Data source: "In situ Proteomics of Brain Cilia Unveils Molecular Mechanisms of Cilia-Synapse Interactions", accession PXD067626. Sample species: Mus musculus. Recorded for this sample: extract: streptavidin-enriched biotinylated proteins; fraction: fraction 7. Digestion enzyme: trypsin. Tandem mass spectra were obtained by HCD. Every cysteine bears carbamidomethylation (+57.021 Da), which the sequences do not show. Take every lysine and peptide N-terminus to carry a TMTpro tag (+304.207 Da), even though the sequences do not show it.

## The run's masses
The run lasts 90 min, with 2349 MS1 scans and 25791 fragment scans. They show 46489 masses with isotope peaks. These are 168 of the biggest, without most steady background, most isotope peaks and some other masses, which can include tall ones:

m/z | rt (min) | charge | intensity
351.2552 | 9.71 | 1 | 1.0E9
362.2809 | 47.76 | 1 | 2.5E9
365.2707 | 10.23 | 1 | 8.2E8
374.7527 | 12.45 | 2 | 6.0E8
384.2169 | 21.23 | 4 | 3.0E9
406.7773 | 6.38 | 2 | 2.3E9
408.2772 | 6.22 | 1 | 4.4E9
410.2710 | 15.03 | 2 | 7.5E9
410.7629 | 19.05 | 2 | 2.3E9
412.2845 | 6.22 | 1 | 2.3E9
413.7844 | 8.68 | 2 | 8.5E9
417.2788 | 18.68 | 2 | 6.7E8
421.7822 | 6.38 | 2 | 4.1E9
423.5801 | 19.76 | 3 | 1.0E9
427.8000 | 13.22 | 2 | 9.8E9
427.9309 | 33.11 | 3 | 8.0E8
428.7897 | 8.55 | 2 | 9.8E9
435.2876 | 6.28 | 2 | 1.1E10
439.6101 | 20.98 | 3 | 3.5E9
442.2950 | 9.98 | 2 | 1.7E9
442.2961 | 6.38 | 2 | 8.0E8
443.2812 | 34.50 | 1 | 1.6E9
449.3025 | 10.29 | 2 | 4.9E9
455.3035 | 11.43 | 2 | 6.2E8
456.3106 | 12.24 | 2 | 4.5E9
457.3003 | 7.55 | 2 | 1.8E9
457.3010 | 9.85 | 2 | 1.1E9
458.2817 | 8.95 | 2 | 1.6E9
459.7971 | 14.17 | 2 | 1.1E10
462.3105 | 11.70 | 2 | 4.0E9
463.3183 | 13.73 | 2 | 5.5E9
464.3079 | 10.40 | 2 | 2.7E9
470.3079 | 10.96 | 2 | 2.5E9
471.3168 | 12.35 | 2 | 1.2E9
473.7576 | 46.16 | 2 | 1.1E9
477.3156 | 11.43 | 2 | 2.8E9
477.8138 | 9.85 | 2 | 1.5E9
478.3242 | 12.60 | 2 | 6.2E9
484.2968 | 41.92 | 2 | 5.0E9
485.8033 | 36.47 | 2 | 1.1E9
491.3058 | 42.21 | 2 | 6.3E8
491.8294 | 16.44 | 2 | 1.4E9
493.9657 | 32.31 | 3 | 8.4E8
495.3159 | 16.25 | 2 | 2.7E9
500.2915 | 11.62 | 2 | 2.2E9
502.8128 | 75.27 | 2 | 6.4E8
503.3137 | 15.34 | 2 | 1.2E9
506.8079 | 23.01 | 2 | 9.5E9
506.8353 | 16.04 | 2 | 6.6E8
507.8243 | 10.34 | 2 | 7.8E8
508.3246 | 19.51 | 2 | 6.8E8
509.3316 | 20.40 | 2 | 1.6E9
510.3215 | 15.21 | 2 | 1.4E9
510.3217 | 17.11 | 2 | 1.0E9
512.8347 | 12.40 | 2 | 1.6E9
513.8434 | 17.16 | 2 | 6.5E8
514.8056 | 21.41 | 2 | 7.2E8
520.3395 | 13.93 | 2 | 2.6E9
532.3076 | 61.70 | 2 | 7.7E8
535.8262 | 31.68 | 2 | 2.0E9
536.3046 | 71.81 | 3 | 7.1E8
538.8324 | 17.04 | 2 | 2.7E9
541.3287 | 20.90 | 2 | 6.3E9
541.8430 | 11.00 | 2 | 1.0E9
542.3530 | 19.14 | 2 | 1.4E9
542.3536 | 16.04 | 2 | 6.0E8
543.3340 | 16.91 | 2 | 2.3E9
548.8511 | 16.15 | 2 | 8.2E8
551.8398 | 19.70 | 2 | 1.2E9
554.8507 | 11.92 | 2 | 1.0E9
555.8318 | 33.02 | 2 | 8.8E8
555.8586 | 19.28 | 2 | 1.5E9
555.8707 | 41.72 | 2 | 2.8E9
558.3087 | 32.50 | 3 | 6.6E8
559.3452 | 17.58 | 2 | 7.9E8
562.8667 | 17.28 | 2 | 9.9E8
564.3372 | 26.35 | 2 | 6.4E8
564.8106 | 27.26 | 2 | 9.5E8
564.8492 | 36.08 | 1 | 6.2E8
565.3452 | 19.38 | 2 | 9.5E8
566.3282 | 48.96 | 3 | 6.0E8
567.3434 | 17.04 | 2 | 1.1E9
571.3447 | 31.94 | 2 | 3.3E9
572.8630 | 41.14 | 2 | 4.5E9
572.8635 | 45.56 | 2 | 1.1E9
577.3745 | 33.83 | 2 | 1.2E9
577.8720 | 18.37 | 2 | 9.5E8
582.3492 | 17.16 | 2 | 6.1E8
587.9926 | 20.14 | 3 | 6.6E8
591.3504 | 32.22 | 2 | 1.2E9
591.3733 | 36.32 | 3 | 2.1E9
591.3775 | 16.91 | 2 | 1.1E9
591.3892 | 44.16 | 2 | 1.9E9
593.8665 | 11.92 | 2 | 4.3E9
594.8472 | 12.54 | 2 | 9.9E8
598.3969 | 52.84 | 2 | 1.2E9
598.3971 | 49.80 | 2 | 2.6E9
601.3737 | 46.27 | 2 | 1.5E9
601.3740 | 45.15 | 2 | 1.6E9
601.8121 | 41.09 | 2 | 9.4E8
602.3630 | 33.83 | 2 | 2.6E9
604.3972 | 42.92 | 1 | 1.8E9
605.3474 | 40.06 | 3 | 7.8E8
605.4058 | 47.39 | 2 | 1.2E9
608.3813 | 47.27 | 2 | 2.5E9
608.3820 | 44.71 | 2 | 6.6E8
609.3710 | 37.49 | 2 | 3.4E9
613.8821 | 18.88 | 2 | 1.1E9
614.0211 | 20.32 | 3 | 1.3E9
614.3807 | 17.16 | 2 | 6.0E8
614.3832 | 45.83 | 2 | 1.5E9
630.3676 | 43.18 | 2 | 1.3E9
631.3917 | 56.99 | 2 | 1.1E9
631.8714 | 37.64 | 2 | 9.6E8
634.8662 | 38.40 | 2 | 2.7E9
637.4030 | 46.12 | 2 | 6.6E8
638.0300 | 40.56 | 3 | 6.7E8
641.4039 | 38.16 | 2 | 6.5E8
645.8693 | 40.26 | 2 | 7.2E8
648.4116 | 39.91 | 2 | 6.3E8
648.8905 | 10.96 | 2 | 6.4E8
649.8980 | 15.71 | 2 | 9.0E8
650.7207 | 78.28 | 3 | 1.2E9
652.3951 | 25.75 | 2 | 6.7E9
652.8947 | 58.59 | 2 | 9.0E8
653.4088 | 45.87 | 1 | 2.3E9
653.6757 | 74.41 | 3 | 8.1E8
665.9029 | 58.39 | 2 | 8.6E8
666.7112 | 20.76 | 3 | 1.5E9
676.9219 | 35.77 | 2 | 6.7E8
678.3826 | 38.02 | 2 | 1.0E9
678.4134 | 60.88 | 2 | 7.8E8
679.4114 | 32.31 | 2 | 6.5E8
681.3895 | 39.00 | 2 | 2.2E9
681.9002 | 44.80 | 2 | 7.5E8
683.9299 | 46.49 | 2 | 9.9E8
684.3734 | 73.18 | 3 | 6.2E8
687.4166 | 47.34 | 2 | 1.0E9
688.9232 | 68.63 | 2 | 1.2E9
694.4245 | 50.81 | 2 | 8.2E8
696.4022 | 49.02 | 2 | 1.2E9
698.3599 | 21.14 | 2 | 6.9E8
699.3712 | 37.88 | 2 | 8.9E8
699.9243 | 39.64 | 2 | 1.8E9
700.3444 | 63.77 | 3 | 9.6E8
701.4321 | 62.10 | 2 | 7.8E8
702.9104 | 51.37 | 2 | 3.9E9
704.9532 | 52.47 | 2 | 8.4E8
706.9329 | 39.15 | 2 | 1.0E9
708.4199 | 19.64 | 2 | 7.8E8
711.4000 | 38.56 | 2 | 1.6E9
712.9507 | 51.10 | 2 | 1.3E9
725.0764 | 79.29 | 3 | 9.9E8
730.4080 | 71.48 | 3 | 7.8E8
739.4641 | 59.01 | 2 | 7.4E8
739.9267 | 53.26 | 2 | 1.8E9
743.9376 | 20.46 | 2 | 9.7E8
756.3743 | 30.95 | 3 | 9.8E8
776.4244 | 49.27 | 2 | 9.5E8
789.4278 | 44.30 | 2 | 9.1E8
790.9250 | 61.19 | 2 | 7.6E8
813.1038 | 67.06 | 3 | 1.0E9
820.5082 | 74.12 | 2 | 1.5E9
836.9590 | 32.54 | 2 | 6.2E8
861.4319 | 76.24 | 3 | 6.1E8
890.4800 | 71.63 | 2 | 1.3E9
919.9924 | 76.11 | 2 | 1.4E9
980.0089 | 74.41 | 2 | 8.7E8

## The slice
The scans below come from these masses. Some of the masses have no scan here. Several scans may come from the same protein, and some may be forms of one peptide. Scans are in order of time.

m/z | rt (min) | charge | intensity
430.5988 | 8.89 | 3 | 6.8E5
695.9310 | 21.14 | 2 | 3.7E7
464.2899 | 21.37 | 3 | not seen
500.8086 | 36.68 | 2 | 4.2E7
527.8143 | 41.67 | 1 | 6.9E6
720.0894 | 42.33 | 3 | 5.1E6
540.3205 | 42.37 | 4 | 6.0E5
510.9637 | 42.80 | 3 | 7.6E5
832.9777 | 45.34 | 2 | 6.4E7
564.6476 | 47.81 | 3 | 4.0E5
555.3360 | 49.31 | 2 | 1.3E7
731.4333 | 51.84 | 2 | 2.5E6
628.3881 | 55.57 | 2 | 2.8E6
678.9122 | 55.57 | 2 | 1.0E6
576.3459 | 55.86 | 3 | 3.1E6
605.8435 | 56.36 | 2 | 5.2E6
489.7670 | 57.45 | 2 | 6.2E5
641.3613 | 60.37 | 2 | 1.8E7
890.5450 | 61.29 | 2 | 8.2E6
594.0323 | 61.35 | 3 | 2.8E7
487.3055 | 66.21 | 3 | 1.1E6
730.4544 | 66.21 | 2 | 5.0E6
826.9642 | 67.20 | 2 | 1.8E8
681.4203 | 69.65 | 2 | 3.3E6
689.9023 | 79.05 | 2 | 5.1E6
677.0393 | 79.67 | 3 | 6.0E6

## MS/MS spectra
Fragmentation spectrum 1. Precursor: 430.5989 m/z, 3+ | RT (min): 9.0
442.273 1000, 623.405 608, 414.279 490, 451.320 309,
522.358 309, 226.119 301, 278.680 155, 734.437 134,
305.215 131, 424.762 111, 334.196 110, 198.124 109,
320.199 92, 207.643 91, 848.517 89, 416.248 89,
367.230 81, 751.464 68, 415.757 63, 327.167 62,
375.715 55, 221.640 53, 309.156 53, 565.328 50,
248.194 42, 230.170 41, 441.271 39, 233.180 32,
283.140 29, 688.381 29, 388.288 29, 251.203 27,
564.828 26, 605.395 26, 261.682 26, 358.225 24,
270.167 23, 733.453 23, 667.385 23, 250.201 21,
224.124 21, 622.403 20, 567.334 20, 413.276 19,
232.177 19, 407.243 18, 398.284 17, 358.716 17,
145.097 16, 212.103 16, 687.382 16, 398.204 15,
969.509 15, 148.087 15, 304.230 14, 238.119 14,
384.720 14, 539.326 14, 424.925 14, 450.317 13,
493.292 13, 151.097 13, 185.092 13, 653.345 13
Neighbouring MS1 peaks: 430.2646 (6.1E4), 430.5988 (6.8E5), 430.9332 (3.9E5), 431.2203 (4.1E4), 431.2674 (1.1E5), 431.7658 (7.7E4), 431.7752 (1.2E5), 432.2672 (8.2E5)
Fragment matches:
451.320 → y1 +K
522.358 → y2 +A
261.682 → y2^2
623.405 → y3 +T
751.464 → y5 +GA
848.517 → y6 +P
424.762 → y6^2
442.273 → b1 +H
221.640 → b1^2
539.326 → b2 +P
270.167 → b2^2
667.385 → b4 +GA
334.196 → b4^2
384.720 → b5^2 +T
605.395 → y3-H2O
733.453 → y5-H2O
734.437 → y5-NH3
367.230 → y5-H2O^2
415.757 → y6-H2O^2
416.248 → y6-NH3^2
375.715 → b5-H2O^2
414.279 → a1
424.925 → precursor-NH3^3
226.119 → int PGA
327.167 → int PGAT
398.204 → int PGATA
305.215 → intact tag
Peptide: HPGATAK
Est. probability: 70%

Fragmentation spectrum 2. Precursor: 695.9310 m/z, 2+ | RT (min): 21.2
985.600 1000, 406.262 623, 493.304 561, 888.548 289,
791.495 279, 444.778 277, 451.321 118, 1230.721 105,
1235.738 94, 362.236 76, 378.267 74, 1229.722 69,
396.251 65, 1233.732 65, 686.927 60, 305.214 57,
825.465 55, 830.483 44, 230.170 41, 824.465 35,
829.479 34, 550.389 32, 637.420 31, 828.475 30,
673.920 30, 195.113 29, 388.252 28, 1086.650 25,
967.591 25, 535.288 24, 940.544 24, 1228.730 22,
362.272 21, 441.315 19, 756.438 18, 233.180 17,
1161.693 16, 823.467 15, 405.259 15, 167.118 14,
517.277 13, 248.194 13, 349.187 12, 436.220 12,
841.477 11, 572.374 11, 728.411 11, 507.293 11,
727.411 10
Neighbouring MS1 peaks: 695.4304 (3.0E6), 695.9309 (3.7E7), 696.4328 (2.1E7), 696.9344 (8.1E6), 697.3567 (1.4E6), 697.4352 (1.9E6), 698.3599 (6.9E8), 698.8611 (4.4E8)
Fragment matches:
451.321 → y1 +K
550.389 → y2 +V
637.420 → y3 +S
791.495 → y5 +PG
396.251 → y5^2
888.548 → y6 +P
444.778 → y6^2
985.600 → y7 +P
493.304 → y7^2
406.262 → b1 +T
841.477 → b6
940.544 → b7 +V
967.591 → y7-H2O
823.467 → b6-H2O
378.267 → a1
572.374 → a3
686.927 → precursor-H2O^2
167.118 → int PP-CO
195.113 → int PP
349.187 → int PPPG
436.220 → int PPPGS
535.288 → int PPPGSV
305.214 → intact tag
Peptide: TPPPGSVK
Est. probability: 99%
From: Secretory carrier-associated membrane protein 1 (Scamp1, Q8K021)

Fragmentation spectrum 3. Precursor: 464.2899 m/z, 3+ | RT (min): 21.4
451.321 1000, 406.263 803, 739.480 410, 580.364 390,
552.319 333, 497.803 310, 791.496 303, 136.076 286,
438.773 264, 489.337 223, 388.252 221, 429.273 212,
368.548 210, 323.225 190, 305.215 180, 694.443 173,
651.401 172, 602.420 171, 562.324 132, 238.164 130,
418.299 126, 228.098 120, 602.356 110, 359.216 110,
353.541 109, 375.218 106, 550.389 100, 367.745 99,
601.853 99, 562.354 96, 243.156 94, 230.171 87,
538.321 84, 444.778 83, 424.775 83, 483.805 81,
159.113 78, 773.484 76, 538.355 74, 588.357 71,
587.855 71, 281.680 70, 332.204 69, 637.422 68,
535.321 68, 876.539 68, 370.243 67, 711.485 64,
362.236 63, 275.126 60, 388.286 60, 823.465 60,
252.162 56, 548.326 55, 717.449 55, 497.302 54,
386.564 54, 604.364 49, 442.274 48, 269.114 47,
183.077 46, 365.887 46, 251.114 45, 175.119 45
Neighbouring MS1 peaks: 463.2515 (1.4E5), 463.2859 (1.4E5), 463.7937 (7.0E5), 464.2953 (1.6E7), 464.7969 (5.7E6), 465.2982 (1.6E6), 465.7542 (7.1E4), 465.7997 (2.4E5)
Same neutral mass as scan 2, at another charge and at about the same time. Shared peaks include scan 2's b1, y1, y2, y3, y5 and y6^2.
Fragment matches:
451.321 → y1 +K
550.389 → y2 +V
637.422 → y3 +S
694.443 → y4 +G
791.496 → y5 +P
444.778 → y6^2 +P
406.263 → b1 +T
773.484 → y5-H2O
823.465 → b6-H2O
305.215 → intact tag
Peptide: TPPPGSVK
Est. probability: 99%
From: Secretory carrier-associated membrane protein 1 (Scamp1, Q8K021)

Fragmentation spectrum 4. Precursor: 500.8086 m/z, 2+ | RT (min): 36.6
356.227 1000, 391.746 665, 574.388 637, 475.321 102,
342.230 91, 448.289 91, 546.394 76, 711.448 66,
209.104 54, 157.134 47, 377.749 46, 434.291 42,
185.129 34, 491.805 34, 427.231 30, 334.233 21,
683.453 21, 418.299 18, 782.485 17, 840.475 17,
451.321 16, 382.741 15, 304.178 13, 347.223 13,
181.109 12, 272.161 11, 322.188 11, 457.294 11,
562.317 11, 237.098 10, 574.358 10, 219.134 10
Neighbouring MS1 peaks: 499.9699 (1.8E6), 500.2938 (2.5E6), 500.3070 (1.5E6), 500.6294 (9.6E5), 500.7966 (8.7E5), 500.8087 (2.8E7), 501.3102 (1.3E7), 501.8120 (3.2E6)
Fragment matches:
219.134 → y2 +LS
427.231 → y4 +HA
418.299 → b1 +L
475.321 → b2 +G
574.388 → b3 +V
711.448 → b4 +H
356.227 → b4^2
782.485 → b5 +A
391.746 → b5^2
448.289 → b6^2 +L
272.161 → y3-H2O
347.223 → b4-H2O^2
382.741 → b5-H2O^2
546.394 → a3
683.453 → a4
491.805 → precursor-H2O^2
157.134 → int AL-CO
181.109 → int HA-CO
185.129 → int AL
209.104 → int HA
322.188 → int HAL
Peptide: LGVHALS
Est. probability: 99%
From: L-lactate dehydrogenase A chain (Ldha, P06151)

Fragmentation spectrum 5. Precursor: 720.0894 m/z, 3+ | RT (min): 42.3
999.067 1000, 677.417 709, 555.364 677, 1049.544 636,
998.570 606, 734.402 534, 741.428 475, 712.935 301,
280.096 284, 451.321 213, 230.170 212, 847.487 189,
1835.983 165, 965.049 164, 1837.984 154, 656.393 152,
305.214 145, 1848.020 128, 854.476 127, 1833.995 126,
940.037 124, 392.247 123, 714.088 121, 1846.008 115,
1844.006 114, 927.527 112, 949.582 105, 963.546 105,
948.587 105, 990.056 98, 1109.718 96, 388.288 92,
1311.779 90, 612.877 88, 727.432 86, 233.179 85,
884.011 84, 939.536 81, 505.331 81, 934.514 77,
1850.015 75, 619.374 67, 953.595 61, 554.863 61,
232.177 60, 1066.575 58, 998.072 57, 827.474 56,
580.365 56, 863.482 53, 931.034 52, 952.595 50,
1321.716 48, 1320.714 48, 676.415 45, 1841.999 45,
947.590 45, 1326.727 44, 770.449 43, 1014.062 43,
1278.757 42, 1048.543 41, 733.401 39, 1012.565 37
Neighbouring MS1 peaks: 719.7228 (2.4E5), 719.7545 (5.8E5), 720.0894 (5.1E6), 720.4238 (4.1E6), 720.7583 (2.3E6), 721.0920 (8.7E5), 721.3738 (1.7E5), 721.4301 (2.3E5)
Fragment matches:
451.321 → y1 +K
580.365 → y2 +E
677.417 → y3 +P
1109.718 → y4 +K
555.364 → y4^2
612.877 → y5^2 +D
1311.779 → y6 +S
656.393 → y6^2
712.935 → y7^2 +I
770.449 → y8^2 +D
827.474 → y9^2 +N
884.011 → y10^2 +L
392.247 → b1 +S
505.331 → b2 +L
619.374 → b3 +N
734.402 → b4 +D
847.487 → b5 +I
934.514 → b6 +S
1049.544 → b7 +D
741.428 → b8^2 +K
854.476 → b10^2 +PE
714.088 → precursor-H2O^3
305.214 → intact tag
Peptide: SLNDISDKPEK
Est. probability: 99%
From: Electrogenic sodium bicarbonate cotransporter 1 (Slc4a4, O88343)

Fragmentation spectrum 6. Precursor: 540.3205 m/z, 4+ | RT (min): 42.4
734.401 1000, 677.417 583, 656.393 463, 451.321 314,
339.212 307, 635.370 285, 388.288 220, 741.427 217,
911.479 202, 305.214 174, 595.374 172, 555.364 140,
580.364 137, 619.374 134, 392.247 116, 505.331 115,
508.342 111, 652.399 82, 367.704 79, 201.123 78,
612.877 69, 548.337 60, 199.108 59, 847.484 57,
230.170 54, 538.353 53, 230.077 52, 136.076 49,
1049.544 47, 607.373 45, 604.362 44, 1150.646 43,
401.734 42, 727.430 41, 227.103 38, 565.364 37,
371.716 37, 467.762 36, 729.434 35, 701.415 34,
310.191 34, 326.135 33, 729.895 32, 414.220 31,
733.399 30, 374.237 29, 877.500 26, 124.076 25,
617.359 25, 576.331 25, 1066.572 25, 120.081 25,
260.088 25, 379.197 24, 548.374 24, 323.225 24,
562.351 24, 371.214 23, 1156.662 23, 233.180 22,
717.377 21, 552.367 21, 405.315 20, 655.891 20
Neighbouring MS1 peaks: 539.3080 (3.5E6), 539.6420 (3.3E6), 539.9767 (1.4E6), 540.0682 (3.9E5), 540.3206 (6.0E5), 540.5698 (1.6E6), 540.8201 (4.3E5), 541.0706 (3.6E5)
The same neutral mass as scan 5, at another charge and at about the same time. The peaks in common include that scan's b7, b8^2, y1, y2, y3, y4^2, y5^2 and y6^2.
Fragment matches:
451.321 → y1 +K
580.364 → y2 +E
677.417 → y3 +P
339.212 → y3^2
555.364 → y4^2 +K
612.877 → y5^2 +D
656.393 → y6^2 +S
392.247 → b1 +S
505.331 → b2 +L
619.374 → b3 +N
734.401 → b4 +D
847.484 → b5 +I
1049.544 → b7 +SD
741.427 → b8^2 +K
562.351 → y2-H2O
604.362 → y5-NH3^2
717.377 → b4-NH3
199.108 → int PE-CO
201.123 → int IS
227.103 → int PE
230.077 → int ND
548.337 → int DK
617.359 → int SDK-H2O
635.370 → int SDK
305.214 → intact tag
Peptide: SLNDISDKPEK
Est. probability: 99%
From: Electrogenic sodium bicarbonate cotransporter 1 (Slc4a4, O88343)

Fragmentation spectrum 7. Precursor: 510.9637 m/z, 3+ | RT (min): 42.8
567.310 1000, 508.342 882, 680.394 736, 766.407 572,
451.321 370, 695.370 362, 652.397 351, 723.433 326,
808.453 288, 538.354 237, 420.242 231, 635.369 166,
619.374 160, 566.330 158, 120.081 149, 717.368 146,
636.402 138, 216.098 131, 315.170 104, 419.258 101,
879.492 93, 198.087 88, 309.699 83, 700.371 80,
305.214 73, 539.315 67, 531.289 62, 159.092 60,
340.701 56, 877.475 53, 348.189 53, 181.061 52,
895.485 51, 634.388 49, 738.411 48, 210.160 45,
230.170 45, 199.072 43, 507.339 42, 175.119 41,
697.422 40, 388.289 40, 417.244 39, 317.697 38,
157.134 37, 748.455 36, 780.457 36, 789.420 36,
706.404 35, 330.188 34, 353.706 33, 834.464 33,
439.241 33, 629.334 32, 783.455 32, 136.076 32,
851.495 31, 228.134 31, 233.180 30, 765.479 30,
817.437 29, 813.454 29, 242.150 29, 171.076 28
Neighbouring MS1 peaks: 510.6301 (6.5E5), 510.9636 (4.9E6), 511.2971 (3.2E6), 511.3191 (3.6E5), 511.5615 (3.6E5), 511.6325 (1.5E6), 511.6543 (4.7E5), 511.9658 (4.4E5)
Fragment matches:
451.321 → y1 +K
508.342 → y2 +G
636.402 → y3 +Q
723.433 → y4 +S
851.495 → y5 +Q
420.242 → b1 +D
567.310 → b2 +F
680.394 → b3 +L
808.453 → b4 +Q
895.485 → b5 +S
619.374 → y3-NH3
706.404 → y4-NH3
353.706 → y4-NH3^2
834.464 → y5-NH3
417.244 → y5-H2O^2
877.475 → b5-H2O
539.315 → a2
652.397 → a3
780.457 → a4
198.087 → int QS-H2O
216.098 → int QS
242.150 → int LQ
120.081 → immonium F
305.214 → intact tag
Peptide: DFLQSQGK
Est. probability: 99%
From: Aminopeptidase B (Rnpep, Q8VCT3)

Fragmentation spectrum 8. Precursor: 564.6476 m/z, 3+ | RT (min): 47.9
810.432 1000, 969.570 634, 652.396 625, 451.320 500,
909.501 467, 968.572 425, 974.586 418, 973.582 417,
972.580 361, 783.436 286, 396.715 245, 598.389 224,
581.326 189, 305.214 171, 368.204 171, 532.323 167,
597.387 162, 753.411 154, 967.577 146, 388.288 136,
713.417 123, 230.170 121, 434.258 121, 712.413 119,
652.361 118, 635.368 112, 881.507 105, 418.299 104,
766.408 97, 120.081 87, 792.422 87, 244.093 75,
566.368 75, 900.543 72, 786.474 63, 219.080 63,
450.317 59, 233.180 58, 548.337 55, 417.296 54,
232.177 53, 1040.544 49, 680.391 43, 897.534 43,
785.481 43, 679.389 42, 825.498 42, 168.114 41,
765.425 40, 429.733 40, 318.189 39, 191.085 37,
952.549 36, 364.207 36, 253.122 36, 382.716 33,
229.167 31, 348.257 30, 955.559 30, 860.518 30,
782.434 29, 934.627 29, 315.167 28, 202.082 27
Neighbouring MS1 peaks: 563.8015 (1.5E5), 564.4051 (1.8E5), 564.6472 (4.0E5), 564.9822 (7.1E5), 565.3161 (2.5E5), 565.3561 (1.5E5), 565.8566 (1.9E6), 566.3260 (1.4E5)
Fragment matches:
451.320 → y1 +K
652.396 → y3 +SN
783.436 → y4 +M
434.258 → b1 +E
581.326 → b2 +F
652.361 → b3 +A
753.411 → b4 +T
810.432 → b5 +G
909.501 → b6 +V
1040.544 → b7 +M
548.337 → y2-NH3
635.368 → y3-NH3
318.189 → y3-NH3^2
765.425 → y4-H2O
766.408 → y4-NH3
792.422 → b5-H2O
782.434 → a5
881.507 → a6
191.085 → int MS-CO
202.082 → int SN
219.080 → int MS
120.081 → immonium F
305.214 → intact tag
Peptide: EFATGVMSNK
Est. probability: 99%
From: Secretory carrier-associated membrane protein 1 (Scamp1, Q8K021)

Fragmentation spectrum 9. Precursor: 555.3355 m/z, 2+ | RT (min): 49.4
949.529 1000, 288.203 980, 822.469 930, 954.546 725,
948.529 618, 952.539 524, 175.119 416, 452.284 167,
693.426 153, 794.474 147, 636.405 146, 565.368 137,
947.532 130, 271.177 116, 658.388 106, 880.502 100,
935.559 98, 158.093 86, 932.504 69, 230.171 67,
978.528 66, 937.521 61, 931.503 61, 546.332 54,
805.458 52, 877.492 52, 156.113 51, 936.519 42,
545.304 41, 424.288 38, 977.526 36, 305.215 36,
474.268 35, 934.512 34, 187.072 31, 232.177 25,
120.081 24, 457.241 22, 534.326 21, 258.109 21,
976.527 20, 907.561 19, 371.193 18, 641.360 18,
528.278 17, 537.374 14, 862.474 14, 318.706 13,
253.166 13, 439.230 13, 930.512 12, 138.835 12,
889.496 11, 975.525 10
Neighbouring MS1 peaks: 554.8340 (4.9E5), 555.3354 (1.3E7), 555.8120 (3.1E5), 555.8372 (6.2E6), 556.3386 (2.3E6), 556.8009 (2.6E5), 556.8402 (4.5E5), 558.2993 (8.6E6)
Fragment matches:
175.119 → y1 +R
288.203 → y2 +I
474.268 → y4 +GE
545.304 → y5 +A
658.388 → y6 +L
452.284 → b1 +F
565.368 → b2 +L
636.405 → b3 +A
693.426 → b4 +G
822.469 → b5 +E
935.559 → b6 +I
158.093 → y1-NH3
271.177 → y2-NH3
457.241 → y4-NH3
528.278 → y5-NH3
641.360 → y6-NH3
424.288 → a1
537.374 → a2
794.474 → a5
907.561 → a6
546.332 → precursor-H2O^2
187.072 → int GE
258.109 → int AGE
371.193 → int LAGE
120.081 → immonium F
305.215 → intact tag
Peptide: FLAGEIR
Est. probability: 99%
From: AP-2 complex subunit sigma (Ap2s1, P62743)

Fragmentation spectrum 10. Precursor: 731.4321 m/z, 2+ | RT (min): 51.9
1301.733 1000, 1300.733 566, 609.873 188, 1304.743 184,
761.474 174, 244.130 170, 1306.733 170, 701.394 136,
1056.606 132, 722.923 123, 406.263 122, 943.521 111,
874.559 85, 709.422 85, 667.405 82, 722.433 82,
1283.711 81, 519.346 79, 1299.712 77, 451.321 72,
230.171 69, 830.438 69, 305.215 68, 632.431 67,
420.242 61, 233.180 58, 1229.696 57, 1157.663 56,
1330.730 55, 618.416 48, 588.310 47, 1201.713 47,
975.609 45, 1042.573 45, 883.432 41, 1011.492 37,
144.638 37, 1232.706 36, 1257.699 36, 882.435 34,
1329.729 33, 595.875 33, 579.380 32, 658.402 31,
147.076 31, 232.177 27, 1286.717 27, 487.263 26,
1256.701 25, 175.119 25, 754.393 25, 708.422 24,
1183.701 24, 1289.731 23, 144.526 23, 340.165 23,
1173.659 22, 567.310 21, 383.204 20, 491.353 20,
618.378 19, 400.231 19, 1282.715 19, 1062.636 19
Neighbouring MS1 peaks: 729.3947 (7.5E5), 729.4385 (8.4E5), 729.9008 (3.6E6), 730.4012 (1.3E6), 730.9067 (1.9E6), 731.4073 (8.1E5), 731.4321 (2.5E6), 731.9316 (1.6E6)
Fragment matches:
147.076 → y1 +Q
244.130 → y2 +P
400.231 → y3 +R
487.263 → y4 +S
588.310 → y5 +T
701.394 → y6 +I
830.438 → y7 +E
943.521 → y8 +L
1056.606 → y9 +I
406.263 → b1 +T
519.346 → b2 +I
632.431 → b3 +L
761.474 → b4 +E
874.559 → b5 +I
975.609 → b6 +T
1062.636 → b7 +S
609.873 → b8^2 +R
658.402 → b9^2 +P
383.204 → y3-NH3
1201.713 → b8-NH3
491.353 → a2
722.433 → precursor-H2O^2
722.923 → precursor-NH3^2
305.215 → intact tag
Peptide: TILEITSRPQ
Est. probability: 99%
From: Dedicator of cytokinesis protein 4 (Dock4, P59764)

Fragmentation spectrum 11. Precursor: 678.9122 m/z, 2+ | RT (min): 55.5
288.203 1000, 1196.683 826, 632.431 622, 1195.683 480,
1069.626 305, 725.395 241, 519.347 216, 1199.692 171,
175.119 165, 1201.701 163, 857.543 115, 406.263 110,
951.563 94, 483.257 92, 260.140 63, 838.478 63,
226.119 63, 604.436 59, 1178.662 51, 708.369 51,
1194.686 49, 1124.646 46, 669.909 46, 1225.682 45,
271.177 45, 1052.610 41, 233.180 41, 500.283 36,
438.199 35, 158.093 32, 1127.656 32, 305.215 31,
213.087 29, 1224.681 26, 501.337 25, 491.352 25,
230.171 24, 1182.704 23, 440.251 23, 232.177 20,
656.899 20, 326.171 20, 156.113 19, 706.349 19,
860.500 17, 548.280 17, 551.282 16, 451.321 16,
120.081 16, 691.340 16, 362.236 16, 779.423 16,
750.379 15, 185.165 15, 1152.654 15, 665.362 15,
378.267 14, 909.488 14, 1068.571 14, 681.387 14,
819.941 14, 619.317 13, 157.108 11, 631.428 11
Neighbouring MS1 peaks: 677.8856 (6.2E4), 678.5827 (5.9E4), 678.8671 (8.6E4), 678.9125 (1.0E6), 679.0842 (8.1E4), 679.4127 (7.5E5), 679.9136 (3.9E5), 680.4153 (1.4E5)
Fragment matches:
175.119 → y1 +R
288.203 → y2 +L
500.283 → y4 +PD
725.395 → y6 +PQ
838.478 → y7 +I
951.563 → y8 +L
406.263 → b1 +T
519.347 → b2 +L
632.431 → b3 +I
857.543 → b5 +PQ
1069.626 → b7 +PD
1182.704 → b8 +L
157.108 → y1-H2O
158.093 → y1-NH3
271.177 → y2-NH3
483.257 → y4-NH3
708.369 → y6-NH3
501.337 → b2-H2O
378.267 → a1
491.352 → a2
604.436 → a3
669.909 → precursor-H2O^2
213.087 → int PD
226.119 → int PQ
326.171 → int PDL
438.199 → int PQPD
551.282 → int PQPDL
305.215 → intact tag
Peptide: TLIPQPDLR
Est. probability: 99%
From: Dedicator of cytokinesis protein 4 (Dock4, P59764)

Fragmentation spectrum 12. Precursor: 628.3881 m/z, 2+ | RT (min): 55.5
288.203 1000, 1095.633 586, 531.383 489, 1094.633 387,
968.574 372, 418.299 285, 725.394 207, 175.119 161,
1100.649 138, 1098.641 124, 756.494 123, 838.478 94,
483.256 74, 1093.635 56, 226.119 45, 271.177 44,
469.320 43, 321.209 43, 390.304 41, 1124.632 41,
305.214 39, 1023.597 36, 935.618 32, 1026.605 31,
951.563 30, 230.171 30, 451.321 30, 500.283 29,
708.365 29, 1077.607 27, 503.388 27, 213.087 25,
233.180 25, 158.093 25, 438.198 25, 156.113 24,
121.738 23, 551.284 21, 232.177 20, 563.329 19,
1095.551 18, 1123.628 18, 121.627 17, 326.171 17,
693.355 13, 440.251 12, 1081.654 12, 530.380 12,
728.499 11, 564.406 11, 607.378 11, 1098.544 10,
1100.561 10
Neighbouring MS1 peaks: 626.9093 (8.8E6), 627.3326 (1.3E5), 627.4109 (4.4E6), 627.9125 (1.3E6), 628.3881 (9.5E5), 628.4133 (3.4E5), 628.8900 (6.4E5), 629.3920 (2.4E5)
Relative to scan 11, the neutral mass is about 101.05 Da lighter. The two peak together, so the shorter may have broken off the longer in the ion source. Recurring here: that scan's y1, y2, y4, y6 and y7. Shifted by that mass: that scan's b2 to 418.299 (b1 here), b3 to 531.383 (b2 here), b5 to 756.494 (b4 here), b7 to 968.574 (b6 here), b8 to 1081.654 (b7 here).
Fragment matches:
175.119 → y1 +R
288.203 → y2 +L
500.283 → y4 +PD
725.394 → y6 +PQ
838.478 → y7 +I
418.299 → b1 +L
531.383 → b2 +I
756.494 → b4 +PQ
968.574 → b6 +PD
1081.654 → b7 +L
158.093 → y1-NH3
271.177 → y2-NH3
483.256 → y4-NH3
708.365 → y6-NH3
390.304 → a1
503.388 → a2
728.499 → a4
213.087 → int PD
226.119 → int PQ
326.171 → int PDL
438.198 → int PQPD
551.284 → int PQPDL
305.214 → intact tag
Peptide: LIPQPDLR
Est. probability: 98%
From: Dedicator of cytokinesis protein 4 (Dock4, P59764)

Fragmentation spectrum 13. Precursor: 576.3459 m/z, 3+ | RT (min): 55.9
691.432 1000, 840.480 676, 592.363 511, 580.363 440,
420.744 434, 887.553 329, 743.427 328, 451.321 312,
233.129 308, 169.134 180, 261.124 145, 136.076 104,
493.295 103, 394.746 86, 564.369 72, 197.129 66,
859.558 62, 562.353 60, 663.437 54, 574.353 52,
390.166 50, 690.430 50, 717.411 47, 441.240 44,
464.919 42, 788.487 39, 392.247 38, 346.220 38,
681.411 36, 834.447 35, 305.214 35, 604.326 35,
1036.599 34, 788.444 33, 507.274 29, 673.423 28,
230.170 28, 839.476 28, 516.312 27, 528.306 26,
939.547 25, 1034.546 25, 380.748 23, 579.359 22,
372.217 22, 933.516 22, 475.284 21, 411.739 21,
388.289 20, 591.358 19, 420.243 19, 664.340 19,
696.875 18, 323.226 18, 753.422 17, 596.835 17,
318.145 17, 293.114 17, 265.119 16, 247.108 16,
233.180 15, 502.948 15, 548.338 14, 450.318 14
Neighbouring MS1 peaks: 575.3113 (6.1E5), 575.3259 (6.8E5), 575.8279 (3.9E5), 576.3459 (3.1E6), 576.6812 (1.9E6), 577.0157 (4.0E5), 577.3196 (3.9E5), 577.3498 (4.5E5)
Fragment matches:
451.321 → y1 +K
580.363 → y2 +E
743.427 → y3 +Y
372.217 → y3^2
840.480 → y4 +P
420.744 → y4^2
939.547 → y5 +V
1036.599 → y6 +P
392.247 → b1 +S
493.295 → b2 +T
592.363 → b3 +V
691.432 → b4 +V
788.487 → b5 +P
887.553 → b6 +V
562.353 → y2-H2O
411.739 → y4-H2O^2
475.284 → b2-H2O
574.353 → b3-H2O
673.423 → b4-H2O
564.369 → a3
663.437 → a4
859.558 → a6
169.134 → int VP-CO
197.129 → int VP
233.129 → int PY-CO
261.124 → int PY
265.119 → int YE-CO
293.114 → int YE
390.166 → int PYE
136.076 → immonium Y
305.214 → intact tag
Peptide: STVVPVPYEK
Est. probability: 99%
From: General transcription factor II-I (Gtf2i, Q9ESZ8)

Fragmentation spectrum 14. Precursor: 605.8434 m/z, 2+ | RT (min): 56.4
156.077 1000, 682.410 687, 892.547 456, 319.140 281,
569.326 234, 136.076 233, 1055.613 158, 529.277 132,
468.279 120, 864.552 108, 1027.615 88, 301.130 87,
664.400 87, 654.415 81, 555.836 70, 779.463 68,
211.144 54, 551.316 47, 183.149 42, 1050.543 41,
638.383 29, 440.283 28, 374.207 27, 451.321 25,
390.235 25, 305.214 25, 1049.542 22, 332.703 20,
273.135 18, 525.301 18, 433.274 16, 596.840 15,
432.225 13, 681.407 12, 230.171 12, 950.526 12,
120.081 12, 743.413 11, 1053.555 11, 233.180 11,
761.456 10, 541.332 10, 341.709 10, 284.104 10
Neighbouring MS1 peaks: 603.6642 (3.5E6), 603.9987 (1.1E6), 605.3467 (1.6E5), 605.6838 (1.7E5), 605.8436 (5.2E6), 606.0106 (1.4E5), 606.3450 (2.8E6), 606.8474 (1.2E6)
Fragment matches:
156.077 → y1 +H
319.140 → y2 +Y
432.225 → y3 +L
529.277 → y4 +P
743.413 → y6 +TL
468.279 → b1 +Y
569.326 → b2 +T
682.410 → b3 +L
779.463 → b4 +P
892.547 → b5 +L
1055.613 → b6 +Y
301.130 → y2-H2O
551.316 → b2-H2O
664.400 → b3-H2O
761.456 → b4-H2O
440.283 → a1
541.332 → a2
654.415 → a3
864.552 → a5
1027.615 → a6
596.840 → precursor-H2O^2
183.149 → int LP-CO
211.144 → int LP
374.207 → int PLY
136.076 → immonium Y
305.214 → intact tag
Peptide: YTLPLYH
Est. probability: 99%
From: Aminopeptidase B (Rnpep, Q8VCT3)

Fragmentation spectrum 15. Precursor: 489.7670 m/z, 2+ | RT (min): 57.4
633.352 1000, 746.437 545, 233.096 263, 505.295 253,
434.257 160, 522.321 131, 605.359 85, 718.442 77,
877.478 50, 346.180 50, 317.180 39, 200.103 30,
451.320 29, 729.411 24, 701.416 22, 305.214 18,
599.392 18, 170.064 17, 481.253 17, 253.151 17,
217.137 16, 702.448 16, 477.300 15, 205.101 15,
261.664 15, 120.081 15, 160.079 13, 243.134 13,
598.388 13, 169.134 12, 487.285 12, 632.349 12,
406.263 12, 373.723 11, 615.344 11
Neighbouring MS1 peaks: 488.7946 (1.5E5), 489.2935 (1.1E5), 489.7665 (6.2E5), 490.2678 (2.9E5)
Fragment matches: none made
Peptide: no peptide assigned

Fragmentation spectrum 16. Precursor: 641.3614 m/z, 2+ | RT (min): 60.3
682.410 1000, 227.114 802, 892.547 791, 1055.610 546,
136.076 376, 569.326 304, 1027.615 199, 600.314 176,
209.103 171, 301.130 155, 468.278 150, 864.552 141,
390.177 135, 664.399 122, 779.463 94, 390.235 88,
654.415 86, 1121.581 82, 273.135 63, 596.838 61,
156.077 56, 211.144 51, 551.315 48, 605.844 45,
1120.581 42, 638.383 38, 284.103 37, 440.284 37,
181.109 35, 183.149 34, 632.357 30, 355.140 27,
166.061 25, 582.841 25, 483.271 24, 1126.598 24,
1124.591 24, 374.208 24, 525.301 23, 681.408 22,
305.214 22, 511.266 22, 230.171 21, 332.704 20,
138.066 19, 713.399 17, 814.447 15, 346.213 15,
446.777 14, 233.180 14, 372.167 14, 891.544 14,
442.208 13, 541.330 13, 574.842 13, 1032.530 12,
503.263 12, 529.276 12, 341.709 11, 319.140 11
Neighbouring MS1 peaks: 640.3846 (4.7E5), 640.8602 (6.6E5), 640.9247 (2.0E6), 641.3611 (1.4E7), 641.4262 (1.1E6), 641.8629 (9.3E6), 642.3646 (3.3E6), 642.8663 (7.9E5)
Compared with scan 14, the neutral mass is about 71.04 Da heavier. The peaks in common include that scan's b1, b2, b3, b4, b5 and b6. Shifted by that mass: that scan's y1 to 227.114 (y2 here), y2 to 390.177 (y3 here), y3 to 503.263 (y4 here), y4 to 600.314 (y5 here), y6 to 814.447 (y7 here).
Fragment matches:
227.114 → y2 +HA
390.177 → y3 +Y
503.263 → y4 +L
600.314 → y5 +P
713.399 → y6 +L
814.447 → y7 +T
468.278 → b1 +Y
569.326 → b2 +T
682.410 → b3 +L
779.463 → b4 +P
892.547 → b5 +L
1055.610 → b6 +Y
596.838 → b7^2 +H
209.103 → y2-H2O
372.167 → y3-H2O
551.315 → b2-H2O
664.399 → b3-H2O
440.284 → a1
541.330 → a2
654.415 → a3
864.552 → a5
1027.615 → a6
632.357 → precursor-H2O^2
183.149 → int LP-CO
211.144 → int LP
273.135 → int YH-CO
301.130 → int YH
374.208 → int PLY
511.266 → int PLYH
136.076 → immonium Y
305.214 → intact tag
Peptide: YTLPLYHA
Est. probability: 99%
From: Aminopeptidase B (Rnpep, Q8VCT3)

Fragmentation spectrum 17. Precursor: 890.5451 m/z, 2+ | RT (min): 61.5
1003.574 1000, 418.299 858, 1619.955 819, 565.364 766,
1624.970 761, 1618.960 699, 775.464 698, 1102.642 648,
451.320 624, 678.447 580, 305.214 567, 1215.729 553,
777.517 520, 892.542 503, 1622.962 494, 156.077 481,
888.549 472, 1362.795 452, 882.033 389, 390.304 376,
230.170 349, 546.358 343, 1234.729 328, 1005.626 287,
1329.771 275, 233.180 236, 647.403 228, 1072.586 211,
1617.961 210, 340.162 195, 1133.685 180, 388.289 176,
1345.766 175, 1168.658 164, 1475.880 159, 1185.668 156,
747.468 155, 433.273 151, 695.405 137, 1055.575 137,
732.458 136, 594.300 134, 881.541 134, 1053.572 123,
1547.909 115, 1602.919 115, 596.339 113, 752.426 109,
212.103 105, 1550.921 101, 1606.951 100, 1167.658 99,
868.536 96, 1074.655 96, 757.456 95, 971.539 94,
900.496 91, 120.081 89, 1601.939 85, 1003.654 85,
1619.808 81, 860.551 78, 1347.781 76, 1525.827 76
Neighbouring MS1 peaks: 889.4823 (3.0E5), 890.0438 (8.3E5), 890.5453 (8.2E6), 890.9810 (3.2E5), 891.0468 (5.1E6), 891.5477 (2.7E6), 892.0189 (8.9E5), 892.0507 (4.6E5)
Fragment matches:
451.320 → y1 +K
565.364 → y2 +N
678.447 → y3 +I
777.517 → y4 +V
892.542 → y5 +D
1005.626 → y6 +I
1133.685 → y7 +Q
1234.729 → y8 +T
1362.795 → y9 +Q
418.299 → b1 +I
546.358 → b2 +Q
647.403 → b3 +T
775.464 → b4 +Q
888.549 → b5 +I
1003.574 → b6 +D
1102.642 → b7 +V
1215.729 → b8 +I
1329.771 → b9 +N
1345.766 → y9-NH3
757.456 → b4-H2O
390.304 → a1
747.468 → a4
860.551 → a5
1074.655 → a7
881.541 → precursor-H2O^2
882.033 → precursor-NH3^2
305.214 → intact tag
Peptide: IQTQIDVINK
Est. probability: 99%
From: Calcium-transporting ATPase (Atp2b4, E9Q828)

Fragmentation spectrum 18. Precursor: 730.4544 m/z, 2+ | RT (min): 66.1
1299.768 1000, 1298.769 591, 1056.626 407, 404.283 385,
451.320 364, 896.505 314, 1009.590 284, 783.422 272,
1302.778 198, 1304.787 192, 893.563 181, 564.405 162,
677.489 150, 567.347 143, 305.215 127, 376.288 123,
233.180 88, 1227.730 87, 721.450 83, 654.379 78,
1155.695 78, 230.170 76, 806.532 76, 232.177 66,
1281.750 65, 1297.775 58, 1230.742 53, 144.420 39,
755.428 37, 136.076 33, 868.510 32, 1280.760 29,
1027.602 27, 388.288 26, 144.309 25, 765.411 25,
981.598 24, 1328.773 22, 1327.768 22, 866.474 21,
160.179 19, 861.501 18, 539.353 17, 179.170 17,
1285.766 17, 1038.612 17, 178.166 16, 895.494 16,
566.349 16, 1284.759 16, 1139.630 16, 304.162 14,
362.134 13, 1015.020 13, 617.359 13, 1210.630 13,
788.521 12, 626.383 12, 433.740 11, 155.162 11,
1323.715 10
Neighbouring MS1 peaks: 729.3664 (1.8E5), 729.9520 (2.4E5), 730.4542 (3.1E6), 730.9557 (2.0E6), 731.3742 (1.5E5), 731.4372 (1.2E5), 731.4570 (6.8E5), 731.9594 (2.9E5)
Fragment matches:
451.320 → y1 +K
564.405 → y2 +L
677.489 → y3 +L
806.532 → y4 +E
893.563 → y5 +S
1056.626 → y6 +Y
404.283 → b1 +V
567.347 → b2 +Y
654.379 → b3 +S
783.422 → b4 +E
896.505 → b5 +L
1009.590 → b6 +L
788.521 → y4-H2O
1038.612 → y6-H2O
765.411 → b4-H2O
376.288 → a1
539.353 → a2
626.383 → a3
755.428 → a4
868.510 → a5
981.598 → a6
721.450 → precursor-H2O^2
136.076 → immonium Y
305.215 → intact tag
Peptide: VYSELLK
Est. probability: 99%
From: Dedicator of cytokinesis protein 4 (Dock4, P59764)

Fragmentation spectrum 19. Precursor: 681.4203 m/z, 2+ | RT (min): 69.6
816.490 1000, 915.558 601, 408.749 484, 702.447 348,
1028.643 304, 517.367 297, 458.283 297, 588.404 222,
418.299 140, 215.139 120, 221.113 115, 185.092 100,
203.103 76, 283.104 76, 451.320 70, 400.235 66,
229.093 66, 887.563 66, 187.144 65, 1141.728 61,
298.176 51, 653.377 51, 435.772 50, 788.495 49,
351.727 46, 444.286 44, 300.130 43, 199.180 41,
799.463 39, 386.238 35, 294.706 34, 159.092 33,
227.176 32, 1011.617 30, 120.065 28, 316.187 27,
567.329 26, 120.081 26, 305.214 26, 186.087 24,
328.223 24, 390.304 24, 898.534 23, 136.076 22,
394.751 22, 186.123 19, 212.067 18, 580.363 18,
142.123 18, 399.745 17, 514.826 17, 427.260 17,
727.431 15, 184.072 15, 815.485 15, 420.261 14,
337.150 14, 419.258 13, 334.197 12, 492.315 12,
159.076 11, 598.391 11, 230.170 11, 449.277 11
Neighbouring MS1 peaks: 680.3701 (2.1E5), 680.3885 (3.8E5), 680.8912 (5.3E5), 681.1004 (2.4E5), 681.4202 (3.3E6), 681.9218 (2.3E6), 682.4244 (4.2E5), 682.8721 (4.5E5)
Fragment matches:
120.065 → y1 +T
221.113 → y2 +T
334.197 → y3 +I
418.299 → b1 +L
517.367 → b2 +V
588.404 → b3 +A
702.447 → b4 +N
816.490 → b5 +N
915.558 → b6 +V
1028.643 → b7 +I
1141.728 → b8 +I
203.103 → y2-H2O
316.187 → y3-H2O
799.463 → b5-NH3
898.534 → b6-NH3
1011.617 → b7-NH3
390.304 → a1
788.495 → a5
887.563 → a6
186.087 → int AN
187.144 → int IT-CO
199.180 → int II-CO
215.139 → int IT
227.176 → int II
229.093 → int NN
300.130 → int ANN
328.223 → int IIT
305.214 → intact tag
Peptide: LVANNVIITT
Est. probability: 99%
From: Dedicator of cytokinesis protein 4 (Dock4, P59764)

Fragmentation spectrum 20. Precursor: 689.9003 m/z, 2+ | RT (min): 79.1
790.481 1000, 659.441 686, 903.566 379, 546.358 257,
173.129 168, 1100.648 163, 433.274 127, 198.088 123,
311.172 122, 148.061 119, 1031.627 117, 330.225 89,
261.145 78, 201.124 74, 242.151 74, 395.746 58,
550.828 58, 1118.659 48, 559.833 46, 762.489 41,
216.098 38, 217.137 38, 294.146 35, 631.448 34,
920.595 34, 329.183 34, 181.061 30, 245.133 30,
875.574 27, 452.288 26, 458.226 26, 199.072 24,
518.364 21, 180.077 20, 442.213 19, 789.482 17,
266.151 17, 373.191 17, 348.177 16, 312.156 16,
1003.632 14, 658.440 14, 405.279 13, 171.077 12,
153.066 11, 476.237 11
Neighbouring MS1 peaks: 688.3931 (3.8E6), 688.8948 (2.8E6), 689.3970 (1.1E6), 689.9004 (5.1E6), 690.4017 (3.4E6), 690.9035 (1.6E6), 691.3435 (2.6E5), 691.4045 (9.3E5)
Fragment matches:
148.061 → y1 +E
261.145 → y2 +L
348.177 → y3 +S
476.237 → y4 +Q
433.274 → b1 +Q
546.358 → b2 +L
659.441 → b3 +L
790.481 → b4 +M
903.566 → b5 +L
1031.627 → b6 +Q
1118.659 → b7 +S
458.226 → y4-H2O
1100.648 → b7-H2O
405.279 → a1
518.364 → a2
631.448 → a3
762.489 → a4
875.574 → a5
1003.632 → a6
173.129 → int SL-CO
198.088 → int QS-H2O
201.124 → int SL
216.098 → int QS
217.137 → int LM-CO
242.151 → int LQ
245.133 → int LM
311.172 → int LQS-H2O
329.183 → int LQS
373.191 → int MLQ
Peptide: QLLMLQSLE
Est. probability: 99%
From: AP-2 complex subunit sigma (Ap2s1, P62743)

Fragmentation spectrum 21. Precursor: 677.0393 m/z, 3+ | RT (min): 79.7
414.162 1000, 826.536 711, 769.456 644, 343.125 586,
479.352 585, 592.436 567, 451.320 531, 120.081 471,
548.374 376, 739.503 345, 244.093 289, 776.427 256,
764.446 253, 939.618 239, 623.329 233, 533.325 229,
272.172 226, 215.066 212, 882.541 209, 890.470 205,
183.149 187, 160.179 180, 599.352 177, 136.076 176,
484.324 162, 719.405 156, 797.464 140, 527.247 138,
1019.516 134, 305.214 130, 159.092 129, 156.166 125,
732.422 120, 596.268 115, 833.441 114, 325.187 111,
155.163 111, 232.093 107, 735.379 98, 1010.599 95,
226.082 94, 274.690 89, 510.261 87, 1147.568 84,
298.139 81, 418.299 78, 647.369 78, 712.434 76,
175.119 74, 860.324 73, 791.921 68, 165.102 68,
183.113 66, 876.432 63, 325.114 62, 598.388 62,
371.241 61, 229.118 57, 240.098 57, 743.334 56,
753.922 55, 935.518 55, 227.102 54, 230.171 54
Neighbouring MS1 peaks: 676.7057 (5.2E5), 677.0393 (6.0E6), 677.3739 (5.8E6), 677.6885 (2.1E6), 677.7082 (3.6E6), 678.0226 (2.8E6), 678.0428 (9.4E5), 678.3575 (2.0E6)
Fragment matches:
175.119 → y1 +R
272.172 → y2 +P
371.241 → y3 +V
484.324 → y4 +L
599.352 → y5 +D
712.434 → y6 +L
769.456 → y7 +G
882.541 → y8 +L
1010.599 → y9 +Q
418.299 → b1 +L
533.325 → b2 +D
719.405 → b3 +W
776.427 → b4 +G
890.470 → b5 +N
1019.516 → b6 +E
1147.568 → b7 +Q
159.092 → immonium W
305.214 → intact tag
Peptide: LDWGNEQLGLDLVPR
Est. probability: 99%
From: Dedicator of cytokinesis protein 4 (Dock4, P59764)

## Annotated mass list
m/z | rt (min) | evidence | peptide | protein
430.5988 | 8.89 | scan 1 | HPGATAK (uncertain) | -
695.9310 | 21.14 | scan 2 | TPPPGSVK | Scamp1
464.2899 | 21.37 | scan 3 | TPPPGSVK | Scamp1
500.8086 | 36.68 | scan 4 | LGVHALS | Ldha
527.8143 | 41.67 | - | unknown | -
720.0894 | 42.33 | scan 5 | SLNDISDKPEK | Slc4a4
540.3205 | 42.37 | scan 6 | SLNDISDKPEK | Slc4a4
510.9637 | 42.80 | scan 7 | DFLQSQGK | Rnpep
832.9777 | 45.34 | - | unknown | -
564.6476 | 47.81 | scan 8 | EFATGVMSNK | Scamp1
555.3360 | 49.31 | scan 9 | FLAGEIR | Ap2s1
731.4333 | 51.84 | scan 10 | TILEITSRPQ | Dock4
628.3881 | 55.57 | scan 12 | LIPQPDLR | Dock4
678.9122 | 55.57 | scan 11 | TLIPQPDLR | Dock4
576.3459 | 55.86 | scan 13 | STVVPVPYEK | Gtf2i
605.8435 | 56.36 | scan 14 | YTLPLYH | Rnpep
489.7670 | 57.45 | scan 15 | unknown | -
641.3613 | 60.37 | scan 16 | YTLPLYHA | Rnpep
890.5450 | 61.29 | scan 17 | IQTQIDVINK | Atp2b4
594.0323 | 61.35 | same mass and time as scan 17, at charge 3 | IQTQIDVINK | Atp2b4
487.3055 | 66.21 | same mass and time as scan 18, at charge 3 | VYSELLK | Dock4
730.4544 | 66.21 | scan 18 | VYSELLK | Dock4
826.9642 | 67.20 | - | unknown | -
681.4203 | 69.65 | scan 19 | LVANNVIITT | Dock4
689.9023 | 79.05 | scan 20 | QLLMLQSLE | Ap2s1
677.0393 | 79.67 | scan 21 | LDWGNEQLGLDLVPR | Dock4

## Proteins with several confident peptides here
- Scans 2, 3 and 8: 2 peptides of Secretory carrier-associated membrane protein 1 (Scamp1, Q8K021). These scans cover residues 45-52 and 302-311 of its 338 residues.
- Scans 7, 14 and 16: 3 peptides of Aminopeptidase B (Rnpep, Q8VCT3). These scans cover residues 593-600 and 603-610 of its 650 residues.
- Scans 9 and 20: 2 peptides of AP-2 complex subunit sigma (Ap2s1, P62743). These scans cover residues 118-124 and 134-142 of its 142 residues.
- Scans 10, 11, 12, 18, 19 and 21: 6 peptides of Dedicator of cytokinesis protein 4 (Dock4, P59764). These scans cover residues 150-164, 770-776, 889-898, 973-982 and 1074-1082 of its 1978 residues.